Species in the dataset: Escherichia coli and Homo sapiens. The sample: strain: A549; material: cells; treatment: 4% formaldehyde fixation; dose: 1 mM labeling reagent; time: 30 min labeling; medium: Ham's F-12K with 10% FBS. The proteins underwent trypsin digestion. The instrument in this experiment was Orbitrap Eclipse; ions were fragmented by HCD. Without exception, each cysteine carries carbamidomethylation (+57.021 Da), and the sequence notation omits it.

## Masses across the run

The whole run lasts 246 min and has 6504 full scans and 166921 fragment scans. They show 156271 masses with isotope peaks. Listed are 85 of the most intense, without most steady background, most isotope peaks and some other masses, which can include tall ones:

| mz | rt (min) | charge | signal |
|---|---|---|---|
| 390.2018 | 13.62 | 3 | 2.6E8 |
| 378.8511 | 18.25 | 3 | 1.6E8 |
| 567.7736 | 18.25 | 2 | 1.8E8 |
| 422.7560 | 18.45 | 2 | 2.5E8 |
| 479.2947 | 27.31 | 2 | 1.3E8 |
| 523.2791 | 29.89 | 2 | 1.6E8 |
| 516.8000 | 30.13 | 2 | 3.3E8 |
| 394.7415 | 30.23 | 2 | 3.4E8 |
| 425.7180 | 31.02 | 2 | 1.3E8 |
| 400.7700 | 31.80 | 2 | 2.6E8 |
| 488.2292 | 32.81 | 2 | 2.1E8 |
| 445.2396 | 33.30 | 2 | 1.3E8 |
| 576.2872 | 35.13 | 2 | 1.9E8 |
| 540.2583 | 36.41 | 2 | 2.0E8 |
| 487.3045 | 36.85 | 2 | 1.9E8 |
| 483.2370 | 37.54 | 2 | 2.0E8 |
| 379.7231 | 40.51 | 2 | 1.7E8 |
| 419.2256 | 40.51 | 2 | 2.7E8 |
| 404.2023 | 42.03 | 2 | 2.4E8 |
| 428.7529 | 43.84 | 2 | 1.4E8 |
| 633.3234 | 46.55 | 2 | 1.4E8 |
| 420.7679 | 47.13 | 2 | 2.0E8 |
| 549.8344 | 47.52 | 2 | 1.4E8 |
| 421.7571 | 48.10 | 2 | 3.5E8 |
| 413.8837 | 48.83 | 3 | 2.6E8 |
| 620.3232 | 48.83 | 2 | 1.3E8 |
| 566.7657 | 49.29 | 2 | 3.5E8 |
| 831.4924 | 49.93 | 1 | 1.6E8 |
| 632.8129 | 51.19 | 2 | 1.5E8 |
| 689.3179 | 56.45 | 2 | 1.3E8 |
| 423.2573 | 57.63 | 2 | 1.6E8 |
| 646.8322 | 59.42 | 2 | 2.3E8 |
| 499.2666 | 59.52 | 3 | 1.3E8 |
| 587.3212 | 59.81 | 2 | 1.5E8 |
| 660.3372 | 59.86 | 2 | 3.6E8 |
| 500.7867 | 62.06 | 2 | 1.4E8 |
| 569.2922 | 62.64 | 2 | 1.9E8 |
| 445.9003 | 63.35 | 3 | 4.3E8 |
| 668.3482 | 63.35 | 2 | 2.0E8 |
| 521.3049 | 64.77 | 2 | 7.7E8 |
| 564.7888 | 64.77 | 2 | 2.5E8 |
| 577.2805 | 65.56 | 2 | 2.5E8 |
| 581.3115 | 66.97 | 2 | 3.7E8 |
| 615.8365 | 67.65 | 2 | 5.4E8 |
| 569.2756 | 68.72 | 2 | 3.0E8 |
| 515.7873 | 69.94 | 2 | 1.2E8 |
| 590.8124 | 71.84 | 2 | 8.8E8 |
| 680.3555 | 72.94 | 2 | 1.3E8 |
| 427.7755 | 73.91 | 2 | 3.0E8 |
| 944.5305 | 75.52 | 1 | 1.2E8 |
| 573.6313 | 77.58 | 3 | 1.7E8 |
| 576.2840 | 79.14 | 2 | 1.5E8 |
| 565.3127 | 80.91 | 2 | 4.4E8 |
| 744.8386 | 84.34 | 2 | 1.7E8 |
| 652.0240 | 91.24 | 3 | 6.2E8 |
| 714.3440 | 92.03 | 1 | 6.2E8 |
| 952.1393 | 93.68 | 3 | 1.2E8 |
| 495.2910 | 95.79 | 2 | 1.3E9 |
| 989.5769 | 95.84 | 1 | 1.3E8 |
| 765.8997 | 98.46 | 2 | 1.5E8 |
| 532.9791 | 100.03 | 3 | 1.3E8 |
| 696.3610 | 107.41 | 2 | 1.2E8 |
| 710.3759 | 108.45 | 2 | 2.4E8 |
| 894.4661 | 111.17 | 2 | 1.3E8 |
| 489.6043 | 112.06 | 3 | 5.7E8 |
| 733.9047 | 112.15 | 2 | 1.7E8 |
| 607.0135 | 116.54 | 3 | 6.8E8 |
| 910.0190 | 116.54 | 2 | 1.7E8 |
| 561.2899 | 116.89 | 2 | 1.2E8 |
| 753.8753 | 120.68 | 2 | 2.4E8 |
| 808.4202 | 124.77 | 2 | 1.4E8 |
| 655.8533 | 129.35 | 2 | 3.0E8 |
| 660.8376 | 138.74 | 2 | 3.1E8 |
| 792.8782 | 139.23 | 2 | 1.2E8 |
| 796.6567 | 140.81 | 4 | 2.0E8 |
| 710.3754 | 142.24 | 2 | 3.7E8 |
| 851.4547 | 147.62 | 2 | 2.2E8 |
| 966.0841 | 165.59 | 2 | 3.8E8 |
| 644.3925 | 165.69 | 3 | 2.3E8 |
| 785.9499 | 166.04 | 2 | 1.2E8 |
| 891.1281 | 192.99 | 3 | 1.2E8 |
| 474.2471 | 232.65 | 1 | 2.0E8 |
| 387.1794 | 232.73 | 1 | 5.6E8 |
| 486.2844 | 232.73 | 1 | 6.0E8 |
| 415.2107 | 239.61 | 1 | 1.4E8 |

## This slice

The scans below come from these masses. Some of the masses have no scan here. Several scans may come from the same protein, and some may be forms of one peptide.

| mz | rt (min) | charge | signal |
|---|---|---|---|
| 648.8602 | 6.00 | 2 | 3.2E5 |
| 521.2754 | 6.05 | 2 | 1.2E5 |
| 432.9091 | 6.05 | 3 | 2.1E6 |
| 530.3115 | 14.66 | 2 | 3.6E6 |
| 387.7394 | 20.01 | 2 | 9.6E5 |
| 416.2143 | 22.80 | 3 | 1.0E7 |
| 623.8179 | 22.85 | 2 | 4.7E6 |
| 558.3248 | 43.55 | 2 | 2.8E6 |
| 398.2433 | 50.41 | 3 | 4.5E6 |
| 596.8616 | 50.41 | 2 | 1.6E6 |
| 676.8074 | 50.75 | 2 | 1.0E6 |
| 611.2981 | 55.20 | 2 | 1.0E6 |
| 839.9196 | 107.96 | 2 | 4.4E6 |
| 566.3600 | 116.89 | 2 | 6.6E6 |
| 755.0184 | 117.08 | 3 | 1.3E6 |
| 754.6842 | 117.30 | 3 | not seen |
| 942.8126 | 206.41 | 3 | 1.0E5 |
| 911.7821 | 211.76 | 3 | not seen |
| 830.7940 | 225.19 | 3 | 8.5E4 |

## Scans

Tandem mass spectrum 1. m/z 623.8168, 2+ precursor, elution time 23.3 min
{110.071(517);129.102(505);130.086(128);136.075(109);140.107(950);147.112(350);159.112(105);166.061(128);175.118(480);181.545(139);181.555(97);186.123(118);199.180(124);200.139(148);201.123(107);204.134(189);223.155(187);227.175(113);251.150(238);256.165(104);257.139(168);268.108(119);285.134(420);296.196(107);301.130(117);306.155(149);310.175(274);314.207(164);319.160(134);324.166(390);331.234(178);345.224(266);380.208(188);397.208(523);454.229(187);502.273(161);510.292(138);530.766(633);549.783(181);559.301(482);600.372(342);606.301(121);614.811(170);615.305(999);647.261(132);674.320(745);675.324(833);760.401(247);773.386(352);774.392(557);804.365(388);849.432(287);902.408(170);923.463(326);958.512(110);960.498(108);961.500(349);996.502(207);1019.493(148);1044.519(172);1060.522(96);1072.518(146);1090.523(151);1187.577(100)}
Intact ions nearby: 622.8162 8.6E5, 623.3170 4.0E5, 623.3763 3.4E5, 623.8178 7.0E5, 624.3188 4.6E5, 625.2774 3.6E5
Candidate peptides: {"SVHYCPATK(+56.03)K": "90%"}
Protein: DNA replication licensing factor MCM3 (MCM3, P25205)
Ion assignments: 110.071 immonium H; 129.102 y(1)-H2O; 130.086 y(1)-NH3; 136.075 immonium Y; 147.112 y(1); 159.112 a(2); 306.155 b(3)-H2O; 314.207 y(2)-NH3; 324.166 b(3); 331.234 y(2); 530.766 y(8)++; 600.372 y(5); 614.811 p-H2O++; 615.305 p-NH3++; 647.261 b(5); 760.401 y(6); 923.463 y(7); 1060.522 y(8)

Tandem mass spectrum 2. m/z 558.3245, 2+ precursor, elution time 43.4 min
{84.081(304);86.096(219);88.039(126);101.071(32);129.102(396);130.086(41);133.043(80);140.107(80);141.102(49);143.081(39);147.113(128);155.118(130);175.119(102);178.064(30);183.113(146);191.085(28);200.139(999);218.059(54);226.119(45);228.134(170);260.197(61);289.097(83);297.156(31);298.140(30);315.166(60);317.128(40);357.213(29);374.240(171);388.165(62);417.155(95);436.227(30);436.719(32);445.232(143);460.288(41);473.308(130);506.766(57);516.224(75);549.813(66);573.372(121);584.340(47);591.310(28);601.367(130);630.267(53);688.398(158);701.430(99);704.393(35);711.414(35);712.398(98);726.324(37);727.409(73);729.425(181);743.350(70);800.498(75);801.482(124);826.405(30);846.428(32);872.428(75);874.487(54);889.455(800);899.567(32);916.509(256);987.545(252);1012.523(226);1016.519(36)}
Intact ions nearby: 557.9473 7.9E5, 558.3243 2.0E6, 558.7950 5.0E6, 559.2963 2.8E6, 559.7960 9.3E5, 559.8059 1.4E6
Candidate peptides: {"KADIDLTK(+56.03)R": "90%"}
Protein: Small ribosomal subunit protein uS13 (RPS18, P62269)
Ion assignments: 84.081 immonium K-NH3; 86.096 immonium L/I; 88.039 immonium D; 175.119 y(1); 183.113 b(2)-NH3; 200.139 b(2); 297.156 b(3)-H2O; 298.140 b(3)-NH3; 315.166 b(3); 460.288 y(3); 549.813 p-NH3++; 573.372 y(4); 688.398 y(5); 801.482 y(6); 916.509 y(7); 987.545 y(8)

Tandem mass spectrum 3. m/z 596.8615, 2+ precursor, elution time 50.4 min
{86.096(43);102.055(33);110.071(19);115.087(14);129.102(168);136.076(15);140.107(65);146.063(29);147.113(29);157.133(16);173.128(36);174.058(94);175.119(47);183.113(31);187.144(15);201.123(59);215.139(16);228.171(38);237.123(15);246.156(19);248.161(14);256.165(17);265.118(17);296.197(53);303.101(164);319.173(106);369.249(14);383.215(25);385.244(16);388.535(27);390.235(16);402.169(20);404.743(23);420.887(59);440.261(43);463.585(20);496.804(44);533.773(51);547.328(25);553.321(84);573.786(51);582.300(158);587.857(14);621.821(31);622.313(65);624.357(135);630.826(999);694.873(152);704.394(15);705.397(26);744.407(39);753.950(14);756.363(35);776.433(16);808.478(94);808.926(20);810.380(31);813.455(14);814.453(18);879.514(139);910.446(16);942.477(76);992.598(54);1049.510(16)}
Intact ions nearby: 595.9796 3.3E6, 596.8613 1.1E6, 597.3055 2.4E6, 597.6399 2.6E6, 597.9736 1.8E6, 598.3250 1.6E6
Candidate peptides: {"VTIAK(+56.03)AGIHAR": "90%"}
Protein: DNA replication licensing factor MCM3 (MCM3, P25205)
Ion assignments: 86.096 immonium L/I; 110.071 immonium H; 173.128 a(2); 175.119 y(1); 183.113 b(2)-H2O; 201.123 b(2); 246.156 y(2); 296.197 b(3)-H2O; 369.249 int. IAK(+56.03); 383.215 y(3); 385.244 b(4); 404.743 y(7)++; 440.261 y(8)++; 496.804 y(9)++; 547.328 y(10)++; 553.321 y(5); 587.857 p-H2O++; 624.357 y(6); 808.478 y(7); 879.514 y(8); 992.598 y(9)

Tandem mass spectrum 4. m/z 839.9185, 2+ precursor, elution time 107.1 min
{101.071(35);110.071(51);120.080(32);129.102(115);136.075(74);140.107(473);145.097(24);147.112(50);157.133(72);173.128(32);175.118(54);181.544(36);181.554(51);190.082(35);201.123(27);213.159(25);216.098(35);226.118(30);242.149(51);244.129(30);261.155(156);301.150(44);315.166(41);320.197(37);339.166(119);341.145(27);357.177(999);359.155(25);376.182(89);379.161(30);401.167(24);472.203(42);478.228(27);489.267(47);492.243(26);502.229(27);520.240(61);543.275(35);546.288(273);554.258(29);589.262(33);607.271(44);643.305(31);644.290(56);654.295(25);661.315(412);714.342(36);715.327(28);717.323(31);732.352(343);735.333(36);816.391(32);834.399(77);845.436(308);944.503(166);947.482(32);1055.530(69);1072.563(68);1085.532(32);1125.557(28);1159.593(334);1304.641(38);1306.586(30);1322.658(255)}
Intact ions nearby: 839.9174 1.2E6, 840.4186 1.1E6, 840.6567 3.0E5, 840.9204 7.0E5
Candidate peptides: {"DGK(+56.03)YSQVLAN(+0.98)GLDNK": "90%"}
Protein: Small ribosomal subunit protein uS13 (RPS18, P62269)
Ion assignments: 101.071 immonium Q; 129.102 y(1)-H2O; 136.075 immonium Y; 147.112 y(1); 213.159 int. VL; 216.098 int. SQ; 242.149 int. GK(+56.03); 244.129 y(2)-NH3; 261.155 y(2); 315.166 int. SQV; 339.166 b(3)-H2O; 357.177 b(3); 359.155 y(3)-NH3; 376.182 y(3); 379.161 int. YSQ; 401.167 int. N(+0.98)GLD; 478.228 int. YSQV; 489.267 y(4); 492.243 a(4); 502.229 b(4)-H2O; 520.240 b(4); 546.288 y(5); 589.262 b(5)-H2O; 607.271 b(5); 643.305 y(6)-H2O; 644.290 y(6)-NH3; 661.315 y(6); 714.342 y(7)-H2O; 715.327 y(7)-NH3; 717.323 b(6)-H2O; 732.352 y(7); 735.333 b(6); 816.391 b(7)-H2O; 834.399 b(7); 845.436 y(8); 944.503 y(9); 947.482 b(8); 1055.530 y(10)-NH3; 1072.563 y(10); 1159.593 y(11); 1304.641 y(12)-H2O; 1322.658 y(12)

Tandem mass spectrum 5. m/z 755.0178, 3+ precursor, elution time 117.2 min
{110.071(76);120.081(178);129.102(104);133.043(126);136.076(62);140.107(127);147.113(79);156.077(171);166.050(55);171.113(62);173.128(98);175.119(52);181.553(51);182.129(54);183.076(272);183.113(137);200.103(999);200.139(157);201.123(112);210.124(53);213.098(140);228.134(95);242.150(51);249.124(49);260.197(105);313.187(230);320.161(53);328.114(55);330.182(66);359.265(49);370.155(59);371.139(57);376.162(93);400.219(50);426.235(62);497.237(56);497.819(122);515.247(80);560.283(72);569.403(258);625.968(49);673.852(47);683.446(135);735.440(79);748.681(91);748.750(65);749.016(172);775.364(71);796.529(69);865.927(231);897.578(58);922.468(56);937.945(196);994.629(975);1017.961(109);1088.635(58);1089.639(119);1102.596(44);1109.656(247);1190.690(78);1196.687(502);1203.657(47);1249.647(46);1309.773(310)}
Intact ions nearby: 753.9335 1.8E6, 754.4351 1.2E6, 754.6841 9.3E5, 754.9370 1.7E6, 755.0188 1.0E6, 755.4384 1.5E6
Candidate peptides: {"QVCPLDNREWEFQK(+56.03)YGH at M+1": "40%", "none of these": "60%"}
Protein: E3 ubiquitin-protein ligase RBX1 (RBX1, P62877), if the peptide is right
Ion assignments: 110.071 immonium H; 120.081 immonium F; 133.043 immonium C(cam); 136.076 immonium Y; 156.077 y(1); 200.139 a(2); 210.124 b(2)-H2O; 213.098 y(2); 228.134 b(2); 370.155 b(3)-H2O; 371.139 b(3)-NH3; 376.162 y(3); 560.283 y(4); 748.681 p-H2O+++; 749.016 p-NH3+++; 775.364 y(11)++; 937.945 y(14)++; 1017.961 y(15)++

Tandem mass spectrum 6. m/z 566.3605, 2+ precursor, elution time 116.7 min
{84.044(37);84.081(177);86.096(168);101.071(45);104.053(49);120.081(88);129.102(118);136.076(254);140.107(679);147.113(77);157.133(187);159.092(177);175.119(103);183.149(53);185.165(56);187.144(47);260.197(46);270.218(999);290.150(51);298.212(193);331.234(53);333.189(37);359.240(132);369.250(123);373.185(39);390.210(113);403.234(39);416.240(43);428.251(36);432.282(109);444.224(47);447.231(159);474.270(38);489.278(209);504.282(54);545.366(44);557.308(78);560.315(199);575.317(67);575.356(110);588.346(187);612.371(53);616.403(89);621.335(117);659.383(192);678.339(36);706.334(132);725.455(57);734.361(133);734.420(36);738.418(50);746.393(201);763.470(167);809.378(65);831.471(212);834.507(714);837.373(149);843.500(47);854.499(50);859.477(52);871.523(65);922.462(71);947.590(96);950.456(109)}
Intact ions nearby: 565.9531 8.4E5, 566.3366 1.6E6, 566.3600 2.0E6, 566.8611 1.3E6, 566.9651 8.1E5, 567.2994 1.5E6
Candidate peptides: {"K(+56.03)IAFAITAIK": "90%"}
Protein: Small ribosomal subunit protein uS13 (RPS18, P62269)
Ion assignments: 84.081 immonium K-NH3; 86.096 immonium L/I; 120.081 immonium F; 129.102 y(1)-H2O; 147.113 y(1); 157.133 a(1); 260.197 y(2); 270.218 a(2); 290.150 int. AFA; 298.212 b(2); 331.234 y(3); 369.250 b(3); 403.234 int. IAFA; 428.251 b(8)-NH3++; 432.282 y(4); 545.366 y(5); 616.403 y(6); 763.470 y(7); 834.507 y(8); 947.590 y(9)

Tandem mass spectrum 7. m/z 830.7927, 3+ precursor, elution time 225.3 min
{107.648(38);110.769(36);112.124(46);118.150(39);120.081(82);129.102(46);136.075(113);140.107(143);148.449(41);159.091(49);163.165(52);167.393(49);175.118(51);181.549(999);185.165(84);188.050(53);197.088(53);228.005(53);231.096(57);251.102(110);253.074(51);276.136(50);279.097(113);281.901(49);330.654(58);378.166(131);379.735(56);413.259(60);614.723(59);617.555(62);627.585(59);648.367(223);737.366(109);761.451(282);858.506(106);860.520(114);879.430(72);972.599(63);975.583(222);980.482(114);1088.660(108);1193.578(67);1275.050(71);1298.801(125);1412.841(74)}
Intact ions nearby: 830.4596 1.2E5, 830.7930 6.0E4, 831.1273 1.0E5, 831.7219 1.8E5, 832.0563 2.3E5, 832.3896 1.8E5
Candidate peptides: {"DYVLNCSILNPLLTLLTK(+56.03)STR": "30%", "none of these": "70%"}
Protein: Importin subunit alpha-7 (KPNA6, O60684), if the peptide is right
Ion assignments: 136.075 immonium Y; 175.118 y(1); 251.102 a(2); 279.097 b(2); 378.166 b(3); 648.367 y(5); 761.451 y(6); 975.583 y(8); 1088.660 y(9); 1298.801 y(11); 1412.841 y(12)

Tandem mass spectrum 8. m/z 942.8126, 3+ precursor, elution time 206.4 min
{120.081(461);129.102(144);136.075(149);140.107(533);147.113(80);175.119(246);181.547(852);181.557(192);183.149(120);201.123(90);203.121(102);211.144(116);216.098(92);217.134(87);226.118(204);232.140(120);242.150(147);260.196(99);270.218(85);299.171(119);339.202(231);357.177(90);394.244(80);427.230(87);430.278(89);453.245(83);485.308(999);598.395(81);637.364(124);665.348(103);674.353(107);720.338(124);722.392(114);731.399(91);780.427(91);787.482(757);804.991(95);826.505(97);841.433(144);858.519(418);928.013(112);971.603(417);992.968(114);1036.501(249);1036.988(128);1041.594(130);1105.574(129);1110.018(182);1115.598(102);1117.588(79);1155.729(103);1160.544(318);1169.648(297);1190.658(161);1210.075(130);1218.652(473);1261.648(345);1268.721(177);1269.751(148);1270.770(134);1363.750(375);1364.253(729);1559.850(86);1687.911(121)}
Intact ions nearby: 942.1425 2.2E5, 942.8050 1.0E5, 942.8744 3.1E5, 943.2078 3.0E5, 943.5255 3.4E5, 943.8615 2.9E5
Candidate peptides: {"KVTDNISSCMENFNLGRASVNNLLK at M+2": "30%", "none of these": "70%"}
Protein: tRNA (32-2'-O)-methyltransferase regulator THADA (THADA, Q6YHU6), if the peptide is right
Ion assignments: 120.081 immonium F; 129.102 y(1)-H2O; 147.113 y(1); 211.144 b(2)-NH3; 260.196 y(2); 394.244 y(7)++; 780.427 y(14)++; 787.482 y(7); 858.519 y(8); 1160.544 b(21)-H2O++; 1559.850 y(14)

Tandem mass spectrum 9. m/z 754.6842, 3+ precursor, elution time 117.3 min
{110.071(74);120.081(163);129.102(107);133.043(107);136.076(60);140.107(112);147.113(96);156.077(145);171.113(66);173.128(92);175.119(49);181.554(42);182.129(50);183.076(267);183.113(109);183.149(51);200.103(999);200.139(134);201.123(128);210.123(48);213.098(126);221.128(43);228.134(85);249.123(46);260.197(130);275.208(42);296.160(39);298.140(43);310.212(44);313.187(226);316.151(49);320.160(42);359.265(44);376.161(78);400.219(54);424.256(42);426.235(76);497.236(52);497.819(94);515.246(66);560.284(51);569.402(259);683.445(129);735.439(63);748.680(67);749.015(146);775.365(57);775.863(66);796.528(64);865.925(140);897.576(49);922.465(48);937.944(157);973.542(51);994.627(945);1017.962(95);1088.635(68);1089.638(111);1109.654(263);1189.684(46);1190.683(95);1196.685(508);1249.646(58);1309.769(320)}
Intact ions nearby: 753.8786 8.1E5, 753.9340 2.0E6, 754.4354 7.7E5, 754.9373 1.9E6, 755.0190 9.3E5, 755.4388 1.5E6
Candidate peptides: {"QVCPLDNREWEFQK(+56.03)YGH": "40%", "none of these": "60%"}
Protein: E3 ubiquitin-protein ligase RBX1 (RBX1, P62877), if the peptide is right
Ion assignments: 110.071 immonium H; 120.081 immonium F; 133.043 immonium C(cam); 136.076 immonium Y; 156.077 y(1); 200.139 a(2); 210.123 b(2)-H2O; 213.098 y(2); 228.134 b(2); 376.161 y(3); 560.284 y(4); 748.680 p-H2O+++; 749.015 p-NH3+++; 775.365 y(11)++; 775.863 y(11)++ isotope; 937.944 y(14)++; 1017.962 y(15)++

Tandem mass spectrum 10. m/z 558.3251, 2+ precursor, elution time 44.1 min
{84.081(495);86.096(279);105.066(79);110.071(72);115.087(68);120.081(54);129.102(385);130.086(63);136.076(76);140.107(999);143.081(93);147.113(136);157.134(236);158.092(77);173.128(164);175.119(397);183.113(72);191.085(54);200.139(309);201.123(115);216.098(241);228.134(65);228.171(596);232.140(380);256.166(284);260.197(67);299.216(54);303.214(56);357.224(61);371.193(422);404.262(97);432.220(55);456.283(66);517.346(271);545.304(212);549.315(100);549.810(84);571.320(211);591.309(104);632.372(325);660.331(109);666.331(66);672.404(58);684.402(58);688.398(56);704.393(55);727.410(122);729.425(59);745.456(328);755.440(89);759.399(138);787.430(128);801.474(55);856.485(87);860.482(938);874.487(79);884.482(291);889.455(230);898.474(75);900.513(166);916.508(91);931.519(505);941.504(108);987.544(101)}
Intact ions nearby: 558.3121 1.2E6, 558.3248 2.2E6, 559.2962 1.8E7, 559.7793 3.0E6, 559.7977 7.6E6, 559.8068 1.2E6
Candidate peptides: {"K(+56.03)ADIDLTKR": "85%", "none of these": "15%"}
Protein: Small ribosomal subunit protein uS13 (RPS18, P62269)
Ion assignments: 84.081 immonium K-NH3; 86.096 immonium L/I; 157.134 a(1); 158.092 y(1)-NH3; 175.119 y(1); 228.171 a(2); 256.166 b(2); 303.214 y(2); 371.193 b(3); 404.262 y(3); 517.346 y(4); 549.315 p-H2O++; 549.810 p-NH3++; 632.372 y(5); 745.456 y(6); 860.482 y(7); 931.519 y(8)

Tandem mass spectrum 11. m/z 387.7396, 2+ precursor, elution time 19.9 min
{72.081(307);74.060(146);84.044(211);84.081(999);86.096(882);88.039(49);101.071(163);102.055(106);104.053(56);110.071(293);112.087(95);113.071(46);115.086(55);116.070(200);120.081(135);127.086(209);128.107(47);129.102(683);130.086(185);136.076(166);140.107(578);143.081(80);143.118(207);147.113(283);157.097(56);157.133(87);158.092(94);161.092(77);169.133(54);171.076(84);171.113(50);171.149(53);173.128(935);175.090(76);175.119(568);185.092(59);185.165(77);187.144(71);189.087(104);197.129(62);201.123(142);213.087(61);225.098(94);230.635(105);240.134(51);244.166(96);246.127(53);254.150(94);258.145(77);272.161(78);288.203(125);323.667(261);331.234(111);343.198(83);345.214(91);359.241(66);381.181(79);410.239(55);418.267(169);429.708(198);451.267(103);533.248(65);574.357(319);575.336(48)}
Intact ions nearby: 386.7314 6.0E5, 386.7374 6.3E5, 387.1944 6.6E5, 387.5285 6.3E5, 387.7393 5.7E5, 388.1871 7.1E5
Candidate peptides: {"TVGVSK(+56.03)K": "70%", "none of these": "30%"}
Protein: Small ribosomal subunit protein uS13 (RPS18, P62269), if the peptide is right
Ion assignments: 72.081 immonium V; 74.060 a(1); 84.081 immonium K-NH3; 129.102 y(1)-H2O; 130.086 y(1)-NH3; 147.113 y(1); 173.128 a(2); 201.123 b(2); 240.134 b(3)-H2O; 258.145 b(3); 331.234 y(2); 343.198 int. VGVS; 418.267 y(3); 574.357 y(5)

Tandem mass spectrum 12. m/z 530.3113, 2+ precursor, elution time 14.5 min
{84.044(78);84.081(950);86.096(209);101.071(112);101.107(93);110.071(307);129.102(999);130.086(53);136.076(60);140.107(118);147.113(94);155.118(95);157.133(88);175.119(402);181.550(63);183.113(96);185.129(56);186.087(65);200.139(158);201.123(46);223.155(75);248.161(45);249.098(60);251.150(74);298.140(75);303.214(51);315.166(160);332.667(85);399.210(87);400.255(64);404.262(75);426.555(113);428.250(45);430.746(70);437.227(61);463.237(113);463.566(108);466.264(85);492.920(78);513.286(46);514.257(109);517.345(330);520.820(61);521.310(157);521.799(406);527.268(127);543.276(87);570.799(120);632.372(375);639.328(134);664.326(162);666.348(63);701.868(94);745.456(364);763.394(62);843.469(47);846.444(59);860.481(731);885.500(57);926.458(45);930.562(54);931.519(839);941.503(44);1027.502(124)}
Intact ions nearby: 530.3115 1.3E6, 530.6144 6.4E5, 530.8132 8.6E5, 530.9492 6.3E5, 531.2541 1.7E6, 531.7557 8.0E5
Compared with scan 2, this peptide measures about 56.03 Da lighter. Recurring here: that scan's b(2), b(3) and y(1). Shifted by that mass: scan 2's y(3) to 404.262, y(4) to 517.345, y(5) to 632.372, y(6) to 745.456, y(7) to 860.481.
Candidate peptides: {"KADIDLTKR": "99%"}
Protein: Small ribosomal subunit protein uS13 (RPS18, P62269)
Ion assignments: 84.081 immonium K-NH3; 86.096 immonium L/I; 101.107 a(1); 175.119 y(1); 183.113 b(2)-NH3; 200.139 b(2); 298.140 b(3)-NH3; 303.214 y(2); 315.166 b(3); 400.255 a(4); 404.262 y(3); 428.250 b(4); 430.746 y(7)++; 466.264 y(8)++; 517.345 y(4); 521.310 p-H2O++; 521.799 p-NH3++; 543.276 b(5); 632.372 y(5); 639.328 b(6)-NH3; 745.456 y(6); 860.481 y(7); 885.500 b(8); 931.519 y(8)
Probable second peptide in the scan: LAQHITYVHQHSR, 3+, precursor 530.61. Ions: 185.129 b(2); 399.210 y(3); 527.268 y(4); 664.326 y(5); 763.394 y(6); 926.458 y(7); 1027.502 y(8)

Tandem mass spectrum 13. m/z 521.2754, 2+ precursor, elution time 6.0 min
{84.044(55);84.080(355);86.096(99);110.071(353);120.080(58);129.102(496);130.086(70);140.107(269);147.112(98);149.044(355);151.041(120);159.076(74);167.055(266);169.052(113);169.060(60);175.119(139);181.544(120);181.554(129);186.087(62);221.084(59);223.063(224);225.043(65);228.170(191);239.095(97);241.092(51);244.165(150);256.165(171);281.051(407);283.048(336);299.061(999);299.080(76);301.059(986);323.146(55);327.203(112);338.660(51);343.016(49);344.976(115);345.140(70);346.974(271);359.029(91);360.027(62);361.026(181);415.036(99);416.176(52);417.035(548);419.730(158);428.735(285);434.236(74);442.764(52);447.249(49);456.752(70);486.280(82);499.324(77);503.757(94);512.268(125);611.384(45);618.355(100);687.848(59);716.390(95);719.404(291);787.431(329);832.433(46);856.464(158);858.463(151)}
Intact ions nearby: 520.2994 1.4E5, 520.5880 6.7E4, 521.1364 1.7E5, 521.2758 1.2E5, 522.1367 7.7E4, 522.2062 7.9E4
Candidate peptides: {"GQHTK(+56.03)TTGR": "90%"}
Protein: Small ribosomal subunit protein uS13 (RPS18, P62269)
Ion assignments: 84.044 immonium Q-NH3; 110.071 immonium H; 169.060 b(2)-NH3; 175.119 y(1); 186.087 b(2); 323.146 b(3); 419.730 y(7)-H2O++; 428.735 y(7)++; 434.236 y(4); 512.268 p-H2O++; 618.355 y(5); 719.404 y(6); 856.464 y(7)

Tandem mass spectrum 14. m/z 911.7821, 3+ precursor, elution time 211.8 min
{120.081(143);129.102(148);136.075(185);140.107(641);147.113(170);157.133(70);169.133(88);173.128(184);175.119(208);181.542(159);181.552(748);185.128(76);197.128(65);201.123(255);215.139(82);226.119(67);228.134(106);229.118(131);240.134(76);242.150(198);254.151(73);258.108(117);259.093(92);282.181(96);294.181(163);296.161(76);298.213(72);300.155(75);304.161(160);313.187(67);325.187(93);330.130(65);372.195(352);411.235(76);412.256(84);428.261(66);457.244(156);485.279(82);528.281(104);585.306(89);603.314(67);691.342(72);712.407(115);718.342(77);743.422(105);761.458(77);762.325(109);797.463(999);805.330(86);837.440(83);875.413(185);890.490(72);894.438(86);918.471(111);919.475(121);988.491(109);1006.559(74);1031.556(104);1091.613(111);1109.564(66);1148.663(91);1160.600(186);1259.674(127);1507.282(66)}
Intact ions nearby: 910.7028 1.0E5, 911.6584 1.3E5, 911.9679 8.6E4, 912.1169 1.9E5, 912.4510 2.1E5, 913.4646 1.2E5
Candidate peptides: {"MSK(+56.03)TVDLQDAEEAVELVQYAYFK": "90%"}
Protein: DNA replication licensing factor MCM3 (MCM3, P25205)
Ion assignments: 120.081 immonium F; 129.102 y(1)-H2O; 136.075 immonium Y; 147.113 y(1); 294.181 y(2); 457.244 y(3); 528.281 y(4); 585.306 b(5)-H2O; 603.314 b(5); 691.342 y(5); 718.342 b(6); 918.471 y(7); 919.475 y(7) isotope; 1031.556 y(8); 1160.600 y(9); 1259.674 y(10)

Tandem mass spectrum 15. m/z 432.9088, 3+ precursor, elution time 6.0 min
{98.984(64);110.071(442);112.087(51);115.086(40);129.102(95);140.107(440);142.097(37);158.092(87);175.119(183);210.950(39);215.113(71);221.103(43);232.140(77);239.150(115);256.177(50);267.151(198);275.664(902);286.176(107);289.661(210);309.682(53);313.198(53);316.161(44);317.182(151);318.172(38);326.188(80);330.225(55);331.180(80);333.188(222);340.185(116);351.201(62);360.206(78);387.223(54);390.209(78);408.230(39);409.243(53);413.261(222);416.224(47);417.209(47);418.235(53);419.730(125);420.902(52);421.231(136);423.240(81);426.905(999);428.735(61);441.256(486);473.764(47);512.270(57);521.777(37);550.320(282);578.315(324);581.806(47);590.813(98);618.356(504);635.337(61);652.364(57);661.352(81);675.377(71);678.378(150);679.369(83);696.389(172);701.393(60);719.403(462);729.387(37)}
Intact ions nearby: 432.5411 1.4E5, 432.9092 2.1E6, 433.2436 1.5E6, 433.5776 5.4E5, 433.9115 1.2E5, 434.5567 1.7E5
Compared with scan 13, the neutral mass is about 255.17 Da heavier. Shared peaks include that scan's y(1), y(5), y(6) and y(7)++. Shifted by that mass: that scan's b(2) to 441.256 (b(4) here), b(3) to 578.315 (b(5) here).
Candidate peptides: {"VRGQHTK(+56.03)TTGR": "90%"}
Protein: Small ribosomal subunit protein uS13 (RPS18, P62269)
Ion assignments: 110.071 immonium H; 112.087 immonium R-NH3; 158.092 y(1)-NH3; 175.119 y(1); 215.113 y(2)-NH3; 232.140 y(2); 239.150 b(2)-NH3; 256.177 b(2); 286.176 int. TK(+56.03); 289.661 b(5)++; 309.682 y(5)++; 313.198 b(3); 316.161 y(3)-NH3; 331.180 b(6)-H2O++; 333.188 y(3); 340.185 b(6)++; 351.201 y(6)-H2O++; 360.206 y(6)++; 387.223 int. TK(+56.03)T; 413.261 a(4); 416.224 y(4)-H2O; 417.209 y(4)-NH3; 419.730 y(7)-H2O++; 426.905 p-H2O+++; 428.735 y(7)++; 441.256 b(4); 473.764 b(8)-H2O++; 512.270 y(9)-H2O++; 550.320 a(5); 578.315 b(5); 590.813 y(10)-NH3++; 618.356 y(5); 661.352 b(6)-H2O; 679.369 b(6); 701.393 y(6)-H2O; 719.403 y(6)

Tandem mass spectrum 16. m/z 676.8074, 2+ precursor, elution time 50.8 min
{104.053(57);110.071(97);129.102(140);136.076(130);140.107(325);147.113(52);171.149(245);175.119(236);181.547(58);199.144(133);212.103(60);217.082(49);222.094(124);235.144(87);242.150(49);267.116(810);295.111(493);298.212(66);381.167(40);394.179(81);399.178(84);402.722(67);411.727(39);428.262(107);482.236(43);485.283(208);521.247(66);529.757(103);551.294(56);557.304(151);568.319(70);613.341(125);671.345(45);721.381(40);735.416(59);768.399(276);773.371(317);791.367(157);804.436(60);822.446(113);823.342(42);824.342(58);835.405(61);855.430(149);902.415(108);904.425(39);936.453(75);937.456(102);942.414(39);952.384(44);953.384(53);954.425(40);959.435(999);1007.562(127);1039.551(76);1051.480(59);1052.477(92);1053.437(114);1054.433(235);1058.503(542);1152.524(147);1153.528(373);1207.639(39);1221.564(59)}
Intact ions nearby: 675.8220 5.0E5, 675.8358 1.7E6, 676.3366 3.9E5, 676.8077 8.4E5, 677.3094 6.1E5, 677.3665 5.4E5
Candidate peptides: {"MYVGECQGPGVR": "99%"}
Protein: Rab3 GTPase-activating protein catalytic subunit (RAB3GAP1, Q15042)
Ion assignments: 104.053 immonium M; 136.076 immonium Y; 175.119 y(1); 212.103 int. GPG; 267.116 a(2); 295.111 b(2); 394.179 b(3); 428.262 y(4); 485.283 y(5); 521.247 y(10)-NH3++; 529.757 y(10)++; 613.341 y(6); 773.371 y(7); 902.415 y(8); 942.414 y(9)-NH3; 959.435 y(9); 1058.503 y(10); 1221.564 y(11)

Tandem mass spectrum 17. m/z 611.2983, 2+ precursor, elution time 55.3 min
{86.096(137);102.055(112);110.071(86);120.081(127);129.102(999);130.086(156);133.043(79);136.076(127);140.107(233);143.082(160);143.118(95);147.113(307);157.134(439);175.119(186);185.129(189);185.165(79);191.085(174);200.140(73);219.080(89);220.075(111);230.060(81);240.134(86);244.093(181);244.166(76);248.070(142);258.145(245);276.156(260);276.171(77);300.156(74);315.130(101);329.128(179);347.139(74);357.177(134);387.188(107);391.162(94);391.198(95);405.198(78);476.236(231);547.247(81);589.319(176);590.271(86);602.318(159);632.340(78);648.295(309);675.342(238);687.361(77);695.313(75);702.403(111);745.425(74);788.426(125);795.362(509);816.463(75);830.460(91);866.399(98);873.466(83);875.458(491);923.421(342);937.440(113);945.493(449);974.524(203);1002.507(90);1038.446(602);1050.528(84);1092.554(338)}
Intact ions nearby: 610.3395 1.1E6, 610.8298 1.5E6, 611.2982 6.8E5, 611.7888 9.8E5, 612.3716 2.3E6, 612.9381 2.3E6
Candidate peptides: {"CSVSLSNVEAR": "99%"}
Protein: Cytosolic phospholipase A2 (PLA2G4A, P47712)
Ion assignments: 86.096 immonium L/I; 102.055 immonium E; 133.043 a(1); 175.119 y(1); 220.075 a(2); 230.060 b(2)-H2O; 248.070 b(2); 329.128 b(3)-H2O; 347.139 b(3); 675.342 y(6); 788.426 y(7); 875.458 y(8); 974.524 y(9)
Probable second peptide in the scan: ALDGAFTEENR, 2+, precursor 611.79. Ions: 185.129 b(2); 300.156 b(3); 357.177 b(4); 547.247 y(4); 648.295 y(5); 795.362 y(6); 866.399 y(7); 923.421 y(8); 1038.446 y(9)

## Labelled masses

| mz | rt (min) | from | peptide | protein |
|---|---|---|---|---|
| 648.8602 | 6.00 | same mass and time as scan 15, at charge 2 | VRGQHTK(+56.03)TTGR | RPS18 |
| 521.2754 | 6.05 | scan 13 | GQHTK(+56.03)TTGR | RPS18 |
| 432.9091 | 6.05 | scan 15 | VRGQHTK(+56.03)TTGR | RPS18 |
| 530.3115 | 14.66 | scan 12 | KADIDLTKR | RPS18 |
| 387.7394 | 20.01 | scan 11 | TVGVSK(+56.03)K (uncertain) | RPS18, if the peptide is right |
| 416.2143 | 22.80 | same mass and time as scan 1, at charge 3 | SVHYCPATK(+56.03)K | MCM3 |
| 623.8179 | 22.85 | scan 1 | SVHYCPATK(+56.03)K | MCM3 |
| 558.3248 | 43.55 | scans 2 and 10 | KADIDLTK(+56.03)R | RPS18 |
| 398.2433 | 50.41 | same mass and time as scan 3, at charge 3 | VTIAK(+56.03)AGIHAR | MCM3 |
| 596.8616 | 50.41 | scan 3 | VTIAK(+56.03)AGIHAR | MCM3 |
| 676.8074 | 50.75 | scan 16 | MYVGECQGPGVR | RAB3GAP1 |
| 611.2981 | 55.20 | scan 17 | CSVSLSNVEAR | PLA2G4A |
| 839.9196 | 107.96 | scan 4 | DGK(+56.03)YSQVLAN(+0.98)GLDNK | RPS18 |
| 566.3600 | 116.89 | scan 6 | K(+56.03)IAFAITAIK | RPS18 |
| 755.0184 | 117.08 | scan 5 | QVCPLDNREWEFQK(+56.03)YGH at M+1 (only a guess) | RBX1, if the peptide is right |
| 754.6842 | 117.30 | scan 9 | QVCPLDNREWEFQK(+56.03)YGH (only a guess) | RBX1, if the peptide is right |
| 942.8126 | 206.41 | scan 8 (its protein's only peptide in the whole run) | KVTDNISSCMENFNLGRASVNNLLK at M+2 (only a guess) | THADA, if the peptide is right (rests on one peptide) |
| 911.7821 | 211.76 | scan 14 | MSK(+56.03)TVDLQDAEEAVELVQYAYFK | MCM3 |
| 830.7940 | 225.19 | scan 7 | DYVLNCSILNPLLTLLTK(+56.03)STR (only a guess) | KPNA6, if the peptide is right |

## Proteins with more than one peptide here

- Scans 1, 3 and 14: 3 peptides of DNA replication licensing factor MCM3 (MCM3, P25205). These scans cover residues 144-153, 431-441 and 633-655 of its 808 residues.
- Scans 2, 4, 6, 10, 12, 13 and 15: 5 peptides of Small ribosomal subunit protein uS13 (RPS18, P62269). These scans cover residues 25-34, 47-55, 92-106 and 131-141 of its 152 residues. Scan 11 may belong here too.